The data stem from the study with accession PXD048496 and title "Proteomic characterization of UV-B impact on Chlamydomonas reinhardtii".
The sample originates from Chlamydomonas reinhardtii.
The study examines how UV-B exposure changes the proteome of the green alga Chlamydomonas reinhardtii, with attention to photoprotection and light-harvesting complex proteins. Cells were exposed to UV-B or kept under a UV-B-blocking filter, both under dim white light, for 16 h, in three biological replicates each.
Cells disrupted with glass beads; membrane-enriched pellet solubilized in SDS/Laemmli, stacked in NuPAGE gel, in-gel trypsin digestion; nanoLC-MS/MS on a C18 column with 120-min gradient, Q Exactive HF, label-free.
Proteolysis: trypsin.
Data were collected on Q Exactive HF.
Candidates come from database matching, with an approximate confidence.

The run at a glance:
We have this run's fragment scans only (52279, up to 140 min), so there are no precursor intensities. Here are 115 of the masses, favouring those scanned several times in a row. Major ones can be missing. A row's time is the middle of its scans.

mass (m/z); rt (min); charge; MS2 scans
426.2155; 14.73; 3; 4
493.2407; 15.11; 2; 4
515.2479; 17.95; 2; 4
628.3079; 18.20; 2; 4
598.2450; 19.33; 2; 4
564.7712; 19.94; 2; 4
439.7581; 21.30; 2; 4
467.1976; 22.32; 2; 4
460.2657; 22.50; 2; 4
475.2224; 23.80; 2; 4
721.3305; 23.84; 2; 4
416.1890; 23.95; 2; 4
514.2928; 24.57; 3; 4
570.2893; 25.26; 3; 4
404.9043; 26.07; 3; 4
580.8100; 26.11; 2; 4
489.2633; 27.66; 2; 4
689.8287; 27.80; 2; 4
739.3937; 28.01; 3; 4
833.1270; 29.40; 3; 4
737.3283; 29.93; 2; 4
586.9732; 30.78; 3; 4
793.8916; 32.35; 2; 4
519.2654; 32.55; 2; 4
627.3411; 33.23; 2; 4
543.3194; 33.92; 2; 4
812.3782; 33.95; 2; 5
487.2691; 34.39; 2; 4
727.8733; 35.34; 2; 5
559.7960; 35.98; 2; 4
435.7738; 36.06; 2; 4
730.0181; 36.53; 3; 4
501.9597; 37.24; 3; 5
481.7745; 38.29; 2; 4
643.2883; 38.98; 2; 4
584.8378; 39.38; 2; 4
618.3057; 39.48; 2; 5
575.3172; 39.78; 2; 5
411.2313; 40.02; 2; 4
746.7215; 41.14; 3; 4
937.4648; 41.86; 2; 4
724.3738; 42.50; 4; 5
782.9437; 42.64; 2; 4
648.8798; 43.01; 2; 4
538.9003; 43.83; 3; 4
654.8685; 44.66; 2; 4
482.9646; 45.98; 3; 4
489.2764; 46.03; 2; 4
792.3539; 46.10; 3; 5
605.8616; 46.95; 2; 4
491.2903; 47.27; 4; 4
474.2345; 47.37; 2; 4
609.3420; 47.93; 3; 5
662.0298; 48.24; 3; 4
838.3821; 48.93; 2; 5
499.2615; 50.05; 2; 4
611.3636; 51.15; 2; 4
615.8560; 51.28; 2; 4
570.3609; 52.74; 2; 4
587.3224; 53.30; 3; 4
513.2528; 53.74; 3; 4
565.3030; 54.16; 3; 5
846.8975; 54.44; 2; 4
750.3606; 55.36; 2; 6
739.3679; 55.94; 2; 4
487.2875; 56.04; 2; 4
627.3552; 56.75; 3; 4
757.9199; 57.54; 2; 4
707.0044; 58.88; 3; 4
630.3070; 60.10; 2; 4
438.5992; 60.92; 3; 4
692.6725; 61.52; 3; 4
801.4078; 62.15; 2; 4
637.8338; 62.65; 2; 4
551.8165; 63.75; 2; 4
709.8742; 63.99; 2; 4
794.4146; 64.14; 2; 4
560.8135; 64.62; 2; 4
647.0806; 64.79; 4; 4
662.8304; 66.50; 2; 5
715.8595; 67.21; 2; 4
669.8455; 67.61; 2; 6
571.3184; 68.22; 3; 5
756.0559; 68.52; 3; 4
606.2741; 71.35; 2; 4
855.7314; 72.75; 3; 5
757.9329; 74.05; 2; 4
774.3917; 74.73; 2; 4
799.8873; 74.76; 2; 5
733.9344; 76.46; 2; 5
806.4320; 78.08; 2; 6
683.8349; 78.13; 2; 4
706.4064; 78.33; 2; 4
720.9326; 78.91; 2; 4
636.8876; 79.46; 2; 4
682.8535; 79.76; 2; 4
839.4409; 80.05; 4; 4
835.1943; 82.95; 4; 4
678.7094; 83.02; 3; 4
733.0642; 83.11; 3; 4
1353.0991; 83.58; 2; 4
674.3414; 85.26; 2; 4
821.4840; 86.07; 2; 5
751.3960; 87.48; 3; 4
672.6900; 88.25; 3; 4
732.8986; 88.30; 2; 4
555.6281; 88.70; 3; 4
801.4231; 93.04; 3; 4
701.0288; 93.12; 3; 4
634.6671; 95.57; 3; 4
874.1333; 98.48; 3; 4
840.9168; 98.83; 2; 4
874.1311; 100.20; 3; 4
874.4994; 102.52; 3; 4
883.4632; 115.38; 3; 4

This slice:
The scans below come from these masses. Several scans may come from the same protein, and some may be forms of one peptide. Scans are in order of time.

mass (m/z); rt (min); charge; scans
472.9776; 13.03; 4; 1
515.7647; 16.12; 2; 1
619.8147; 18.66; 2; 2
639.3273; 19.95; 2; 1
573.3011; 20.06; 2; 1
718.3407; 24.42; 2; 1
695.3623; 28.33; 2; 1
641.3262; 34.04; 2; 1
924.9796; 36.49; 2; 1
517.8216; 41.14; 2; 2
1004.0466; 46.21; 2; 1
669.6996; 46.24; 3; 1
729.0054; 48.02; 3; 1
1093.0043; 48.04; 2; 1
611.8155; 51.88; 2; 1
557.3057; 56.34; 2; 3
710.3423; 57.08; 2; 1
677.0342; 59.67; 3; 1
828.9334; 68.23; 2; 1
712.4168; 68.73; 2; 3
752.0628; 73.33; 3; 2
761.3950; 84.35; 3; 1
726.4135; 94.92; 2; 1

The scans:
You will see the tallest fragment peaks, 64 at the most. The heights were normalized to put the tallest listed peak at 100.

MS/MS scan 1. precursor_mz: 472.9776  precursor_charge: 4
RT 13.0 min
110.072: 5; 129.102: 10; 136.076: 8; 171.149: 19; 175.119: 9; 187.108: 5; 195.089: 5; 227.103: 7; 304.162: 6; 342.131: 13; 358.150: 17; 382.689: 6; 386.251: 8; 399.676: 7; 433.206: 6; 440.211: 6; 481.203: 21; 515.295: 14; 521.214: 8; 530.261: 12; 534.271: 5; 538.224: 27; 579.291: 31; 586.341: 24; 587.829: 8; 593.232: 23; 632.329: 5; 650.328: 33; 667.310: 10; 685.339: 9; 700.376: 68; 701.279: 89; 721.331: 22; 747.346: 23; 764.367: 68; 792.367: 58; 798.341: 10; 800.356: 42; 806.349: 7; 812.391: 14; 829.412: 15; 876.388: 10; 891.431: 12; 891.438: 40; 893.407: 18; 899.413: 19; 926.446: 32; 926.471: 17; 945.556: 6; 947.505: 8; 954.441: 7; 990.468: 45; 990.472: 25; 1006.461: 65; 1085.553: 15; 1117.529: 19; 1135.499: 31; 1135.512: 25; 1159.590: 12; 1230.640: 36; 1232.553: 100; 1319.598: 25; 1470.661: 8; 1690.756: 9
Peak labels:
175.119 → y1 +R
579.291 → y4 +EM[Oxidation]K
650.328 → y5 +A
764.367 → y6 +N
382.689 → y6(2+)
893.407 → y7 +E
990.468 → y8 +P
667.310 → y11(2+) +LDD
1470.661 → y12 +H
1690.756 → y14 +YG
899.413 → b8
386.251 → y3-CH4SO
515.295 → y4-CH4SO
700.376 → y6-CH4SO
747.346 → y6-NH3
829.412 → y7-CH4SO
876.388 → y7-NH3
926.471 → y8-CH4SO
171.149 → a2
342.131 → int. DPE
358.150 → int. YGH
481.203 → int. HLDD
110.072 → imm. H
136.076 → imm. Y
Call: VVYGHLDDPENAEM[Oxidation]KR (prob. 99%)
Looks chimeric with: VSPEDVAKC[Carbamidomethyl]EER (3+, m/z 473.56): b2 187.108, y2 304.162, y3 433.206, y4 593.232, y5 721.331, y6 792.367, y7 891.431, y8 1006.461, y9 1135.499, y10 1232.553

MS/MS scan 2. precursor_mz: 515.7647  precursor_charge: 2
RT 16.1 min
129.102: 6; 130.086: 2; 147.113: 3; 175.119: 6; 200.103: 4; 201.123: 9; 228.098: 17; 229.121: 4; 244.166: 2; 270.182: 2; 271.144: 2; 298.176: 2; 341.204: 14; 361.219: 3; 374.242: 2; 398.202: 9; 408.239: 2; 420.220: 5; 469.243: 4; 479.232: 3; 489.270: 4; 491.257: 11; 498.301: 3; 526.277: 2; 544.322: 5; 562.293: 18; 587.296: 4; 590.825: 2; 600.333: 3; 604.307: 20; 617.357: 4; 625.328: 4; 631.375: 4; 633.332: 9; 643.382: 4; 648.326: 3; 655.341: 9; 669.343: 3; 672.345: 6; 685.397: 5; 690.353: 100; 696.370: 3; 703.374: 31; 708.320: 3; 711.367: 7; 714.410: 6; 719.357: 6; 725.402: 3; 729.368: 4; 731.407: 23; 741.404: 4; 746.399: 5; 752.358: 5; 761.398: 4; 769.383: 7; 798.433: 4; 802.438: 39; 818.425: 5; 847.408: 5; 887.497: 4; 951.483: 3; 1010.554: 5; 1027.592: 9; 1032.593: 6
Peak labels:
175.119 → y1 +R
420.220 → y4 +GTS
491.257 → y5 +A
562.293 → y6 +A
633.332 → y7 +A
690.353 → y8 +G
228.098 → b3 +[Formyl]-GAA
398.202 → b5 +LG
469.243 → b6 +A
769.383 → b10
672.345 → y8-H2O
200.103 → a3
Call: [Formyl]-GAALGAAAGTSR (prob. 85%) or none of these (prob. 15%)

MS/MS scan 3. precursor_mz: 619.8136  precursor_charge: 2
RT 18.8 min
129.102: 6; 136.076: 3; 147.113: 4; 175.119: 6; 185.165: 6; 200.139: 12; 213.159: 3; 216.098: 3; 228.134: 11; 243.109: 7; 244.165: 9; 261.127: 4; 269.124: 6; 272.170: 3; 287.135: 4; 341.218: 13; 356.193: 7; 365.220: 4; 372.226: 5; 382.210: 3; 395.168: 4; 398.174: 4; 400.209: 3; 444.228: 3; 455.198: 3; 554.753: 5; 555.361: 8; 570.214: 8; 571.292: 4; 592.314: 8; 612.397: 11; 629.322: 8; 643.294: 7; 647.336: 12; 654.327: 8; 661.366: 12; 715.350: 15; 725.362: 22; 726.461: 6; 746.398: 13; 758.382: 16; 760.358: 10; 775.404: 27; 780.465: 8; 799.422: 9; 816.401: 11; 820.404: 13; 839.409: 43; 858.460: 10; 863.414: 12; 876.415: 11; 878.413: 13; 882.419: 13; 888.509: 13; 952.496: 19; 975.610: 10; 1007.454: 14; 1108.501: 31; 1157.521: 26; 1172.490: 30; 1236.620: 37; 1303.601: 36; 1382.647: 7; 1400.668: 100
Peak labels:
147.113 → y1 +K
365.220 → y3 +AF
654.327 → y6 +M[Oxidation]AA
725.362 → y7 +A
839.409 → y8 +N
952.496 → y9 +L
216.098 → b3 +AGS
287.135 → b4 +A
129.102 → y1-H2O
661.366 → y7-CH4SO
269.124 → b4-H2O
382.210 → b5-H2O
Call: AGSALNAM[Oxidation]AAAFK (prob. 90%)

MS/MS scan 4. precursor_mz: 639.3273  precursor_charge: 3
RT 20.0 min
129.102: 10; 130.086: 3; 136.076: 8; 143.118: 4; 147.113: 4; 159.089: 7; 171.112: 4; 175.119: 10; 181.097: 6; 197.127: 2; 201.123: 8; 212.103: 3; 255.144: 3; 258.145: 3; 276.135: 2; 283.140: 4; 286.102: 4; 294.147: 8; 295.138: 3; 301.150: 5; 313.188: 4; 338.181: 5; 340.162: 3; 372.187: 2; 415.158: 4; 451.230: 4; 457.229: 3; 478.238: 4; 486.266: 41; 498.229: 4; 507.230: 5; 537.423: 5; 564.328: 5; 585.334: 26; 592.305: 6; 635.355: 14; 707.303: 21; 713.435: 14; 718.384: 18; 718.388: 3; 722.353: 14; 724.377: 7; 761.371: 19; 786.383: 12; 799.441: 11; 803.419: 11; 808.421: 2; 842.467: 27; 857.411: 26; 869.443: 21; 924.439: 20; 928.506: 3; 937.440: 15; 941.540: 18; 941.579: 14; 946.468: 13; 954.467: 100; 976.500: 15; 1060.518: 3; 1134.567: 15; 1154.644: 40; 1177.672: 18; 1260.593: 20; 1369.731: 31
Peak labels:
175.119 → y1 +R
486.266 → y4 +PVD
585.334 → y5 +V
713.435 → y6 +K
842.467 → y7 +E
941.540 → y8 +V
1154.644 → y11 +GGV
212.103 → b3 +GGP
340.162 → b5 +GA
372.187 → y3-NH3
283.140 → int. GPGA
313.188 → int. GGVV
136.076 → imm. Y
Call: GGPGAQYEGGVVEKVPVDR as its M+2 isotope (prob. 70%) or GGPGAQ[Deamidated]YEGGVVEKVPVDR as its M+1 isotope (prob. 20%)
A deamidated peptide is hard to tell from a heavier isotope of the unmodified one.

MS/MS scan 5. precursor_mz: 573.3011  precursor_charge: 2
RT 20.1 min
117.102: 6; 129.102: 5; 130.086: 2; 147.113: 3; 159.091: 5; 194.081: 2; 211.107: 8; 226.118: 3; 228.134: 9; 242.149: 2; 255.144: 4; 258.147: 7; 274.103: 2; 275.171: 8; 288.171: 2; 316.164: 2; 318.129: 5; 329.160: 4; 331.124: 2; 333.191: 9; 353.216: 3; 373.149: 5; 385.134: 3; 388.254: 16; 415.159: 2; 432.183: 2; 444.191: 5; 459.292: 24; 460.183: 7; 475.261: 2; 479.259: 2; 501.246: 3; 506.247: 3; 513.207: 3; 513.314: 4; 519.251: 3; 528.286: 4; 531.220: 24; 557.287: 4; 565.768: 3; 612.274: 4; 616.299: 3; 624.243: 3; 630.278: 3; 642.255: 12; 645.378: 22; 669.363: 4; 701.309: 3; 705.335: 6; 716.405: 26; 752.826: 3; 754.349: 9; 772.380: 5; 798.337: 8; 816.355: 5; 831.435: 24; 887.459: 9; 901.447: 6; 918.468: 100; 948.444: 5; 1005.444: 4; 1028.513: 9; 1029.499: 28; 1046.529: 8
Peak labels:
147.113 → y1 +K
275.171 → y2 +Q
388.254 → y3 +L
459.292 → y4 +A
716.405 → y6 +AW
831.435 → y7 +D
918.468 → y8 +S
1046.529 → y9 +Q
228.134 → b2 +VQ
129.102 → y1-H2O
130.086 → y1-NH3
258.147 → y2-NH3
901.447 → y8-NH3
1028.513 → y9-H2O
1029.499 → y9-NH3
211.107 → b2-NH3
242.149 → int. LQ
274.103 → int. SDA
329.160 → int. AWA
331.124 → int. QSD
373.149 → int. DAW
444.191 → int. DAWA
460.183 → int. SDAW
159.091 → imm. W
Call: VQSDAWALQK (prob. 99%)

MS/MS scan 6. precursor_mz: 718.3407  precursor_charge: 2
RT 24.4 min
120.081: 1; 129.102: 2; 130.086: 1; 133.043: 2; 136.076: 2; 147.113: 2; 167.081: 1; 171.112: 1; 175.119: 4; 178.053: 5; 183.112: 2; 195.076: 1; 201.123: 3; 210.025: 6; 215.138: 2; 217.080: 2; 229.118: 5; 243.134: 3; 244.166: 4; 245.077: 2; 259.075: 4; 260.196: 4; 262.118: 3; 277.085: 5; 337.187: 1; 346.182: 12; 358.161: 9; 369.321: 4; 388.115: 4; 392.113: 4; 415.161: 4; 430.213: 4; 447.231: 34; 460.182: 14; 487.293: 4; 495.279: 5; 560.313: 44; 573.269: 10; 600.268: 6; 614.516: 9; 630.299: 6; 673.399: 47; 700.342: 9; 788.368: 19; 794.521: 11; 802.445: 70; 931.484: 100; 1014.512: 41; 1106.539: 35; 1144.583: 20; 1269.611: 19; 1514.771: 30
Peak labels:
175.119 → y1 +R
346.182 → y3 +GN
447.231 → y4 +T
560.313 → y5 +L
673.399 → y6 +L
802.445 → y7 +E
931.484 → y8 +E
229.118 → b2 +LD
358.161 → b3 +E
201.123 → a2
215.138 → int. LT
217.080 → int. DE-CO
243.134 → int. EL
245.077 → int. DE
259.075 → int. EM[Oxidation]-H2O
277.085 → int. EM[Oxidation]
392.113 → int. DEM[Oxidation]
Call: LDEM[Oxidation]EELLTGNR (prob. 99%)

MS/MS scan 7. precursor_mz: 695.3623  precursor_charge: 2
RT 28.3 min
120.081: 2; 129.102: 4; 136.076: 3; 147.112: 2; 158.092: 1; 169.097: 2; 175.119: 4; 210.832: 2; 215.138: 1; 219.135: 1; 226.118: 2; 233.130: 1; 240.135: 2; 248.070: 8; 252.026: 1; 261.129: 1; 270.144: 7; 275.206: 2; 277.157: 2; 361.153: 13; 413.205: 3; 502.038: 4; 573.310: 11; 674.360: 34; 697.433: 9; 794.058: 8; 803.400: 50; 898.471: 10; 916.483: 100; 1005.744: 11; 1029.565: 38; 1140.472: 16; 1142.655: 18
Peak labels:
175.119 → y1 +R
573.310 → y5
674.360 → y6 +T
803.400 → y7 +E
916.483 → y8 +L
1029.565 → y9 +I
1142.655 → y10 +L
248.070 → b2 +SC[Carbamidomethyl]
361.153 → b3 +L
158.092 → y1-NH3
898.471 → y8-H2O
Call: SC[Carbamidomethyl]LILETGVNQR (prob. 99%)

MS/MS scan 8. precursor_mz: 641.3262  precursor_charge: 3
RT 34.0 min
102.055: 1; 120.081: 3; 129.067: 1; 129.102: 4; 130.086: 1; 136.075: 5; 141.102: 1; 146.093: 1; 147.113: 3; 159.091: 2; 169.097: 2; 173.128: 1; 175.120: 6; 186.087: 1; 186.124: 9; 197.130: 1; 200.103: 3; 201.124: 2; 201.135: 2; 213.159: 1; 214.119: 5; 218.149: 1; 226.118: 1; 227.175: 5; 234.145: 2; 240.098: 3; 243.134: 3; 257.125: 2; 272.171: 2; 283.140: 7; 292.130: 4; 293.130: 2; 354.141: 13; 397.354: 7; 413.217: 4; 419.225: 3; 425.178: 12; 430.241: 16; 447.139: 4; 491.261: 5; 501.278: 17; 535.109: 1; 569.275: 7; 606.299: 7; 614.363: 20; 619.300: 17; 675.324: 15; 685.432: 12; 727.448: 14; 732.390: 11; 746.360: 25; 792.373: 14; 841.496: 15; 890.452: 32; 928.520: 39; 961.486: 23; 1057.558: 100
Peak labels:
147.113 → y1 +K
234.145 → y2 +S
419.225 → y4 +NA
619.300 → y6 +EA
732.390 → y7 +L
890.452 → y9 +SA
214.119 → b2 +NV
129.102 → y1-H2O
130.086 → y1-NH3
746.360 → y14-NH3(2+)
283.140 → b3-H2O
186.124 → a2
961.486 → prec(2+)
257.125 → int. ANA
102.055 → imm. E
136.075 → imm. Y
Call: NVSIYQQQASALEANASK (prob. 90%)

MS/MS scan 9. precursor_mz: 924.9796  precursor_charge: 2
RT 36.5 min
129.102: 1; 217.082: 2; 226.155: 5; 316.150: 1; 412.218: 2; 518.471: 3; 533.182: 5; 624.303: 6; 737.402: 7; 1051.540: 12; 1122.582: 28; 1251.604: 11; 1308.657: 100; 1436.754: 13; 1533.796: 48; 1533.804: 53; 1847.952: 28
Peak labels:
624.303 → y5
737.402 → y6 +I
1051.540 → y9 +NSI
1122.582 → y10 +A
1308.657 → y12 +GE
1436.754 → y13 +K
1533.804 → y14 +P
217.082 → b2 +TD
316.150 → b3 +V
226.155 → int. PK
412.218 → int. PKGE
Call: TDVPKGEANSIITSFNR (prob. 99%)

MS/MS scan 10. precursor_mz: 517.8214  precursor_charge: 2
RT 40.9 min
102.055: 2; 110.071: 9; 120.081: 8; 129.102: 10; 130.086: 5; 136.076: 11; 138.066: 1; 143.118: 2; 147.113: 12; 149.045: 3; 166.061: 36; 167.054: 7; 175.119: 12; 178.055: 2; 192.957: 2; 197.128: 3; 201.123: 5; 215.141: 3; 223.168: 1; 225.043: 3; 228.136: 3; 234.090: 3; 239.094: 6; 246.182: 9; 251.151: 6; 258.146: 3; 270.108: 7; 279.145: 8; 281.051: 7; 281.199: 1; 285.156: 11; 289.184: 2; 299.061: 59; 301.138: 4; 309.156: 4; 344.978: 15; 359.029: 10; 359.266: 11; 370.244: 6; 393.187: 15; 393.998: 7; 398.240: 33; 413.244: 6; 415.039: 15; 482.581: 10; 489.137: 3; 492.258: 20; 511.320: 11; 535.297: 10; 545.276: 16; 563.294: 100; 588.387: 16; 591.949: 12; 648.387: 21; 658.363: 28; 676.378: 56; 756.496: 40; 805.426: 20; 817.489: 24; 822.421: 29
Peak labels:
147.113 → y1 +K
246.182 → y2 +V
359.266 → y3 +I
756.496 → y8
166.061 → b1 +[Formyl]-H
279.145 → b2 +L
393.187 → b4 +GG
492.258 → b5 +V
563.294 → b6 +A
676.378 → b7 +I
129.102 → y1-H2O
130.086 → y1-NH3
370.244 → y8-NH3(2+)
545.276 → b6-H2O
658.363 → b7-H2O
138.066 → a1
251.151 → a2
535.297 → a6
648.387 → a7
228.136 → int. LGG
285.156 → int. GGVA
110.071 → imm. H
Call: [Formyl]-HLGGVAIIVK (prob. 90%)

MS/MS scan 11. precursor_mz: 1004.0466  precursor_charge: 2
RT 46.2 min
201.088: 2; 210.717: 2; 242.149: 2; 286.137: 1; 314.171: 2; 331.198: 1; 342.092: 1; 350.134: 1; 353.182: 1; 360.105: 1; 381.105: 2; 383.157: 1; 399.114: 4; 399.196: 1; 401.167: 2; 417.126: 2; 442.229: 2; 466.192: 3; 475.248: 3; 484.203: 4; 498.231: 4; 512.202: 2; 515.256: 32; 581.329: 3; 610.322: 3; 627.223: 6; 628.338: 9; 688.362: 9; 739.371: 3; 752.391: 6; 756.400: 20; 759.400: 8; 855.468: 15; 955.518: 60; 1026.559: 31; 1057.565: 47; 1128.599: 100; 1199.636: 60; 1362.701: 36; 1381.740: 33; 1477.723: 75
Peak labels:
475.248 → y5
688.362 → y8 +GGV
759.400 → y9 +A
955.518 → y11 +PV
1026.559 → y12 +A
1381.740 → y17
201.088 → b2 +AE
314.171 → b3 +L
442.229 → b4 +Q
242.149 → int. LAG
286.137 → int. GVE
Call: AELQLAGGAAVAPVAGGVEAAGK (prob. 90%)

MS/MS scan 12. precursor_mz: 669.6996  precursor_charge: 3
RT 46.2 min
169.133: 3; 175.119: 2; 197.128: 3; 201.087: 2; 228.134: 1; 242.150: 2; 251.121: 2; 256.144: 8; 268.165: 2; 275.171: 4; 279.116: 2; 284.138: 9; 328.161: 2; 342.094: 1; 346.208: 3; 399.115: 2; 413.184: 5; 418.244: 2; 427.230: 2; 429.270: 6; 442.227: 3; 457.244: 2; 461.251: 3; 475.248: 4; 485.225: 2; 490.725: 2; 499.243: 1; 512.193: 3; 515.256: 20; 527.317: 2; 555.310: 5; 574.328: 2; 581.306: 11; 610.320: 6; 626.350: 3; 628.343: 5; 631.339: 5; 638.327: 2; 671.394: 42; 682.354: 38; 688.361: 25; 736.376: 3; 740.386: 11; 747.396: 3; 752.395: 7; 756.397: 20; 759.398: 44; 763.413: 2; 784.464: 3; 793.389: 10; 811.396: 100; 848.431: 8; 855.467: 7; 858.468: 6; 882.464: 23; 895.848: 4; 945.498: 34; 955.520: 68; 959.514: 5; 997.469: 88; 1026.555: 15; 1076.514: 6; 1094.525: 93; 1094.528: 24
The same neutral mass as scan 11, in a different charge state and at about the same time. Recurring here: scan 11's b2, b4, y5, y8, y9, y11 and y12.
Peak labels:
275.171 → y3 +AGK
346.208 → y4 +A
475.248 → y5 +E
631.339 → y7 +GV
688.361 → y8 +G
759.398 → y9 +A
858.468 → y10 +V
955.520 → y11 +P
1026.555 → y12 +A
201.087 → b2 +AE
442.227 → b4 +LQ
555.310 → b5 +L
626.350 → b6 +A
740.386 → b8 +GG
882.464 → b10 +AA
457.244 → y5-H2O
959.514 → y22-H2O(2+)
527.317 → a5
228.134 → int. VAG
242.150 → int. LAG
268.165 → int. VAP
Call: AELQLAGGAAVAPVAGGVEAAGK (prob. 99%)

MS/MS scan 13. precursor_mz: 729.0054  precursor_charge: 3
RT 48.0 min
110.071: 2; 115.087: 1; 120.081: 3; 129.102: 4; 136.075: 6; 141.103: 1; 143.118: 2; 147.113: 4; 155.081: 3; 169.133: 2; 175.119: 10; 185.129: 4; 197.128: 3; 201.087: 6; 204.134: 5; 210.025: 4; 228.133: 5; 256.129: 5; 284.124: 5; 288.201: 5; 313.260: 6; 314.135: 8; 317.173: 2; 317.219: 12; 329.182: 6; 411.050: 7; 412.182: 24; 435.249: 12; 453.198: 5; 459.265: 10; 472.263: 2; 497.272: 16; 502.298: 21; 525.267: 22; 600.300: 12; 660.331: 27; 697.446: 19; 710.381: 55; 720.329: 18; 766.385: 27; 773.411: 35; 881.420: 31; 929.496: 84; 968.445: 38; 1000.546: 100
Peak labels:
175.119 → y1 +R
459.265 → y4 +GVQ
766.385 → y7 +GSY
881.420 → y8 +D
968.445 → y9 +S
256.129 → b3 +GTP
228.133 → a3
136.075 → imm. Y
Call: GTPGGSWTSMGVVSDGSYGVQR (prob. 90%)

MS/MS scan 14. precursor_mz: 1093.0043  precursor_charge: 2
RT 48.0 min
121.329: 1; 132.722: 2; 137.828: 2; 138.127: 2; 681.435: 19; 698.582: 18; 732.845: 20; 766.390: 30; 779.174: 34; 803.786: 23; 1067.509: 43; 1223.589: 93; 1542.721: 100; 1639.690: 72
Peak labels:
766.390 → y7
1067.509 → y10 +VSD
1223.589 → y12 +GV
1542.721 → y15 +TSM
Call: GTPGGSWTSMGVVSDGSYGVQR (prob. 60%) or none of these (prob. 40%)

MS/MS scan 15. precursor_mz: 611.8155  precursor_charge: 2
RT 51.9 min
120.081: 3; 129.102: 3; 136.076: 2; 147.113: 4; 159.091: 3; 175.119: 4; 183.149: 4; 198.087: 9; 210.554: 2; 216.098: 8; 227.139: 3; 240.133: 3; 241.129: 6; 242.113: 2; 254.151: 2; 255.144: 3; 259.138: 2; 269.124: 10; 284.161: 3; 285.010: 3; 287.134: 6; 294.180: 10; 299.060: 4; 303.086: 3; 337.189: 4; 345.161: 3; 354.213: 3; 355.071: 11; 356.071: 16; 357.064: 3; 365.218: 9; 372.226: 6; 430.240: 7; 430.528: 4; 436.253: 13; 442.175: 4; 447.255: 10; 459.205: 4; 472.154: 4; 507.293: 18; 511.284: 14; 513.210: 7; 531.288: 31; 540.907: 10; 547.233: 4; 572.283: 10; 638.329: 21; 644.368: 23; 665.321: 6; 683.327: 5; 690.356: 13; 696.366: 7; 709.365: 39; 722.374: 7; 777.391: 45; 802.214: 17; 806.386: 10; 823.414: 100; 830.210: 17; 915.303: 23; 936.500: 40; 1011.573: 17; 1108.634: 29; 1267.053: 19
Relative to scan 3, this peptide measures about 16.00 Da lighter. The peaks in common include that scan's b3, b4, y1 and y3. Moved by the same mass: that scan's y6 to 638.329, y7 to 709.365, y8 to 823.414, y9 to 936.500.
Peak labels:
147.113 → y1 +K
294.180 → y2 +F
365.218 → y3 +A
436.253 → y4 +A
507.293 → y5 +A
638.329 → y6 +M
709.365 → y7 +A
823.414 → y8 +N
936.500 → y9 +L
216.098 → b3 +AGS
287.134 → b4 +A
129.102 → y1-H2O
806.386 → y8-NH3
198.087 → b3-H2O
269.124 → b4-H2O
259.138 → a4
345.161 → int. AMAA
120.081 → imm. F
Call: AGSALNAMAAAFK (prob. 99%)

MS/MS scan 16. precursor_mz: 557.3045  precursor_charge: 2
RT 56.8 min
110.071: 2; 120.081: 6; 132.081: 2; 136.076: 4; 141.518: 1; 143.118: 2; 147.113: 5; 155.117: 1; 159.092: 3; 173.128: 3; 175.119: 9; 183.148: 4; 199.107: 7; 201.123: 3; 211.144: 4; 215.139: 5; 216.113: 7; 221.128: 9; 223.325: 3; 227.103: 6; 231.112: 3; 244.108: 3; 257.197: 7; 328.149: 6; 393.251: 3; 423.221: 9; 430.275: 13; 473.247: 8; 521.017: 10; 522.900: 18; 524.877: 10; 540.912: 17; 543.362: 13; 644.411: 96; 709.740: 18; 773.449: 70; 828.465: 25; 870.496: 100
Peak labels:
175.119 → y1 +R
430.275 → y4 +AAL
543.362 → y5 +I
644.411 → y6 +T
773.449 → y7 +E
870.496 → y8 +P
244.108 → b2 +GW
216.113 → a2
199.107 → int. PE-CO
215.139 → int. TI
227.103 → int. PE
328.149 → int. PET
159.092 → imm. W
Call: GWPETIAALR (prob. 99%)

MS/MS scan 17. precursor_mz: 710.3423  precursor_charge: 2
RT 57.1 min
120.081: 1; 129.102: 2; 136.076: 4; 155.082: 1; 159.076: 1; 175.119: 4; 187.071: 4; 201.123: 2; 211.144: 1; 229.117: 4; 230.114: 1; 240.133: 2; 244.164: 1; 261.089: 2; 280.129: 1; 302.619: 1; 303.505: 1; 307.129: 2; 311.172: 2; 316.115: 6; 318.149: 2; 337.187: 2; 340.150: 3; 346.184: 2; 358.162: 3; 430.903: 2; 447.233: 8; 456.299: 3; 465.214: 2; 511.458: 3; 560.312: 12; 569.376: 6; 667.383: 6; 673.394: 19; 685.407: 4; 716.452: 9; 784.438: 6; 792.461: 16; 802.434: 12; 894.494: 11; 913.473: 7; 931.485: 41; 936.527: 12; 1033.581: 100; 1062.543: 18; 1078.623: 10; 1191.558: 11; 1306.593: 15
Relative to scan 6, the neutral mass is about 16.00 Da lighter. Shared peaks include scan 6's b3, y1, y3, y4, y5, y6, y7 and y8.
Peak labels:
175.119 → y1 +R
346.184 → y3 +GN
447.233 → y4 +T
560.312 → y5 +L
673.394 → y6 +L
802.434 → y7 +E
931.485 → y8 +E
1062.543 → y9 +M
1191.558 → y10 +E
1306.593 → y11 +D
229.117 → b2 +LD
358.162 → b3 +E
784.438 → y7-H2O
913.473 → y8-H2O
340.150 → b3-H2O
201.123 → a2
159.076 → int. TG
261.089 → int. EM
Call: LDEMEELLTGNR (prob. 99%)
Looks chimeric with: DAEAPGYFIIPAR (2+, m/z 710.37): b2 187.071, b3 316.115, y5 569.376, y8 936.527, y9 1033.581

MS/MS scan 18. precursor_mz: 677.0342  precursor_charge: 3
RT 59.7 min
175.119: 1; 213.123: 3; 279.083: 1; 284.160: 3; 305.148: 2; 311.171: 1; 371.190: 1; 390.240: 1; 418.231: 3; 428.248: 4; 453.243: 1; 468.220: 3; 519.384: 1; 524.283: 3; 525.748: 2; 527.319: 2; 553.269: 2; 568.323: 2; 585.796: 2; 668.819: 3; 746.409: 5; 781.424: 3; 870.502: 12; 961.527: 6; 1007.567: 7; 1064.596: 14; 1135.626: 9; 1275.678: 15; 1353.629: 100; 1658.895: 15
Peak labels:
175.119 → y1 +R
870.502 → y8
1007.567 → y9 +H
1064.596 → y10 +G
1135.626 → y11 +A
568.323 → y11(2+)
781.424 → y17(2+)
1658.895 → y18 +P
213.123 → b2 +[Formyl]-LA
284.160 → b3 +A
371.190 → b4 +S
524.283 → y10-NH3(2+)
311.171 → int. PAAA
453.243 → int. PAAAAA
Call: [Formyl]-LAASPAAAAAAAGHGAVVQLQR (prob. 35%) or none of these (prob. 65%)

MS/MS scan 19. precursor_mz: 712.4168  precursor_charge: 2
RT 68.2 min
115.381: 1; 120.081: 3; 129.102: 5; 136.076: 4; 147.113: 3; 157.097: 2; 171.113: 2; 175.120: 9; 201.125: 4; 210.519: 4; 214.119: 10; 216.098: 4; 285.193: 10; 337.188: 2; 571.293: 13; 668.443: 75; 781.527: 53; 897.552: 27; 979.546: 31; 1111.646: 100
Peak labels:
175.120 → y1 +R
668.443 → y6
781.527 → y7 +L
1111.646 → y10 +SQD
157.097 → b2 +VG
214.119 → b3 +G
129.102 → a2
171.113 → int. IG
216.098 → int. SQ
Call: VGGVSQDLPIGLLR (prob. 90%)

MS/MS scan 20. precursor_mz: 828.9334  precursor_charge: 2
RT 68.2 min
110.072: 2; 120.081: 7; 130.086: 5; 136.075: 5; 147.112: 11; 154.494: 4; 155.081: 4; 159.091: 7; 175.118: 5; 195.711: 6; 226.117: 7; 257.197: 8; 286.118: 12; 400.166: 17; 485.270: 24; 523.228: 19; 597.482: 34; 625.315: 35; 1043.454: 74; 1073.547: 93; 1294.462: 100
Peak labels:
147.112 → y1 +K
286.118 → b2 +[Formyl]-AW
400.166 → b3 +N
1043.454 → b9
130.086 → y1-NH3
159.091 → imm. W
Call: [Formyl]-AWNGDDIKDAAVLIK (prob. 35%) or none of these (prob. 65%)

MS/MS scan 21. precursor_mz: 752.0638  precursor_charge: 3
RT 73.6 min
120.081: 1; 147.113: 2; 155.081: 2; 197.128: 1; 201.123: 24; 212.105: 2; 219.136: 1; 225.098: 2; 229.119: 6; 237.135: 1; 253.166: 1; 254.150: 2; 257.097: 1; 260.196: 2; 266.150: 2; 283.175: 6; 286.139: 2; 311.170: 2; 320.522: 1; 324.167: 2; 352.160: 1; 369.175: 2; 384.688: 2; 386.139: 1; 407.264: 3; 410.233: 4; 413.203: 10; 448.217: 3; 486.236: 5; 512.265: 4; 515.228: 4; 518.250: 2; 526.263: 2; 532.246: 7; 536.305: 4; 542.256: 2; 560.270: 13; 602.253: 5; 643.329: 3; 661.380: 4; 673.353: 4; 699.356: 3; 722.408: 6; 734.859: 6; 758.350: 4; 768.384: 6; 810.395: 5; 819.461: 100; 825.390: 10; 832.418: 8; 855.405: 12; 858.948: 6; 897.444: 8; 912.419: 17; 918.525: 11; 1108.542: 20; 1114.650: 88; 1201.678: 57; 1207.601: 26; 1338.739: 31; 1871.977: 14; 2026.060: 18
Peak labels:
147.113 → y1 +K
260.196 → y2 +I
407.264 → y3 +F
536.305 → y4 +E
722.408 → y6 +SV
819.461 → y7 +P
410.233 → y7(2+)
918.525 → y8 +V
1114.650 → y10 +PV
1201.678 → y11 +S
1338.739 → y12 +H
1871.977 → y17
2026.060 → y19 +GP
229.119 → b2 +DI
286.139 → b3 +G
810.395 → b16(2+)
518.250 → b10-H2O(2+)
201.123 → a2
155.081 → int. GP
197.128 → int. PV
225.098 → int. HS
237.135 → int. VH
254.150 → int. PGV
311.170 → int. GPGV
324.167 → int. VHS
352.160 → int. DVH
413.203 → int. PSVE
560.270 → int. PSVEF
673.353 → int. PSVEFI
120.081 → imm. F
Call: DIGPGVYDVHSPVVPSVEFIK (prob. 99%)

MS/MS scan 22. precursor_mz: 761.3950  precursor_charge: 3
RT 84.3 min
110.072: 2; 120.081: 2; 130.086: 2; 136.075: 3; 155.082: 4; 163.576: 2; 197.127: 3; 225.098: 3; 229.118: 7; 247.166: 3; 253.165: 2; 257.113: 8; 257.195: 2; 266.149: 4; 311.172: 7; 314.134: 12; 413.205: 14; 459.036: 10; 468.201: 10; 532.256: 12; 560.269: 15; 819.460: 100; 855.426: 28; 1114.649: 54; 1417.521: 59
Peak labels:
819.460 → y7
1114.649 → y10 +PVV
257.113 → b2 +[Formyl]-DI
314.134 → b3 +G
130.086 → y1-NH3
229.118 → a2
155.082 → int. GP
197.127 → int. PV
225.098 → int. HS
311.172 → int. GPGV
413.205 → int. PSVE
560.269 → int. PSVEF
110.072 → imm. H
120.081 → imm. F
136.075 → imm. Y
Call: [Formyl]-DIGPGVYDVHSPVVPSVEFIK (prob. 35%) or none of these (prob. 65%)

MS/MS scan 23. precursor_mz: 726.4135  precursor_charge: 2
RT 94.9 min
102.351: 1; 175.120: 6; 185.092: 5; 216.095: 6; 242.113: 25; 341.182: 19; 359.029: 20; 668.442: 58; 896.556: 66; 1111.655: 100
Peak labels:
175.120 → y1 +R
668.442 → y6
896.556 → y8 +DL
1111.655 → y10 +SQ
185.092 → b2 +[Formyl]-VG
242.113 → b3 +G
341.182 → b4 +V
Call: [Formyl]-VGGVSQDLPIGLLR (prob. 40%) or none of these (prob. 60%)

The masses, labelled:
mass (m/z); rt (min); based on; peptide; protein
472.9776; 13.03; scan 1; VVYGHLDDPENAEM[Oxidation]KR; Aconitate hydratase, mitochondrial (A0A2K3E7I5)
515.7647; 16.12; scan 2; [Formyl]-GAALGAAAGTSR; 5-methyltetrahydropteroyltriglutamate--homocysteine S-methyltransferase (A8JH37)
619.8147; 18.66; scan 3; AGSALNAM[Oxidation]AAAFK; Aconitate hydratase, mitochondrial (A0A2K3E7I5)
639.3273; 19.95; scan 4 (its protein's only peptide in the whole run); GGPGAQYEGGVVEKVPVDR as its M+2 isotope (uncertain); Translation factor GUF1 homolog, chloroplastic (A0A2K3DWN1) (rests on one peptide)
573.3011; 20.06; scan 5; VQSDAWALQK; 5-methyltetrahydropteroyltriglutamate--homocysteine S-methyltransferase (A8JH37)
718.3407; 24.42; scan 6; LDEM[Oxidation]EELLTGNR; NADH dehydrogenase subunit 7 (Q6V9A8)
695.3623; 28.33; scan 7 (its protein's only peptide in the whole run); SC[Carbamidomethyl]LILETGVNQR; tab2 (rests on one peptide)
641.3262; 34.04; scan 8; NVSIYQQQASALEANASK; Malate dehydrogenase (A0A2K3E3Q0)
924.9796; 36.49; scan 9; TDVPKGEANSIITSFNR; Aconitate hydratase, mitochondrial (A0A2K3E7I5)
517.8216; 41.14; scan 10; [Formyl]-HLGGVAIIVK; Aconitate hydratase, mitochondrial (A0A2K3E7I5)
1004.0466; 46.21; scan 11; AELQLAGGAAVAPVAGGVEAAGK; 5-methyltetrahydropteroyltriglutamate--homocysteine S-methyltransferase (A8JH37)
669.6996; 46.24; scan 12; AELQLAGGAAVAPVAGGVEAAGK; 5-methyltetrahydropteroyltriglutamate--homocysteine S-methyltransferase (A8JH37)
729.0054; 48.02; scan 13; GTPGGSWTSMGVVSDGSYGVQR; Malate dehydrogenase (A0A2K3E3Q0)
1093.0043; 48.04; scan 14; GTPGGSWTSMGVVSDGSYGVQR (uncertain); Malate dehydrogenase (A0A2K3E3Q0), if the peptide is right
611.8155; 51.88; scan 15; AGSALNAMAAAFK; Aconitate hydratase, mitochondrial (A0A2K3E7I5)
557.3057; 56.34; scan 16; GWPETIAALR; 5-methyltetrahydropteroyltriglutamate--homocysteine S-methyltransferase (A8JH37)
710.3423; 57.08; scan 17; LDEMEELLTGNR; NADH dehydrogenase subunit 7 (Q6V9A8)
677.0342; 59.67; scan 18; [Formyl]-LAASPAAAAAAAGHGAVVQLQR (only a guess); 5-methyltetrahydropteroyltriglutamate--homocysteine S-methyltransferase (A8JH37), if the peptide is right
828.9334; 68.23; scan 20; [Formyl]-AWNGDDIKDAAVLIK (only a guess); Aconitate hydratase, mitochondrial (A0A2K3E7I5), if the peptide is right
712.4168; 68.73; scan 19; VGGVSQDLPIGLLR; NADH dehydrogenase subunit 7 (Q6V9A8)
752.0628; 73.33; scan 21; DIGPGVYDVHSPVVPSVEFIK; 5-methyltetrahydropteroyltriglutamate--homocysteine S-methyltransferase (A8JH37)
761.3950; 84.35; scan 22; [Formyl]-DIGPGVYDVHSPVVPSVEFIK (only a guess); 5-methyltetrahydropteroyltriglutamate--homocysteine S-methyltransferase (A8JH37), if the peptide is right
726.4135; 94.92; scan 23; [Formyl]-VGGVSQDLPIGLLR (only a guess); NADH dehydrogenase subunit 7 (Q6V9A8), if the peptide is right

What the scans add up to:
- Scans 1, 3, 9, 10 and 15: 4 peptides of Aconitate hydratase, mitochondrial (CHLRE_01g042750v5, A0A2K3E7I5). These scans cover residues 100-115, 499-515, 724-733 and 812-824 of its 828 residues. Scan 20 may belong here too.
- Scans 2, 5, 11, 12, 16 and 21: 5 peptides of 5-methyltetrahydropteroyltriglutamate--homocysteine S-methyltransferase (CHLRE_03g180750v5, A8JH37). These scans cover residues 45-54, 704-724, 755-764 and 775-809 of its 815 residues. Scans 18 and 22 may belong here too.
- Scans 6, 17 and 19: 2 peptides of NADH dehydrogenase subunit 7 (CHLRE_09g405850v5, Q6V9A8). These scans cover residues 233-246 and 259-270 of its 467 residues. Scan 23 may belong here too.
- Scans 8 and 13: 2 peptides of Malate dehydrogenase (CHLRE_02g145800v5, A0A2K3E3Q0). These scans cover residues 135-152 and 286-307 of its 360 residues. Scan 14 may belong here too.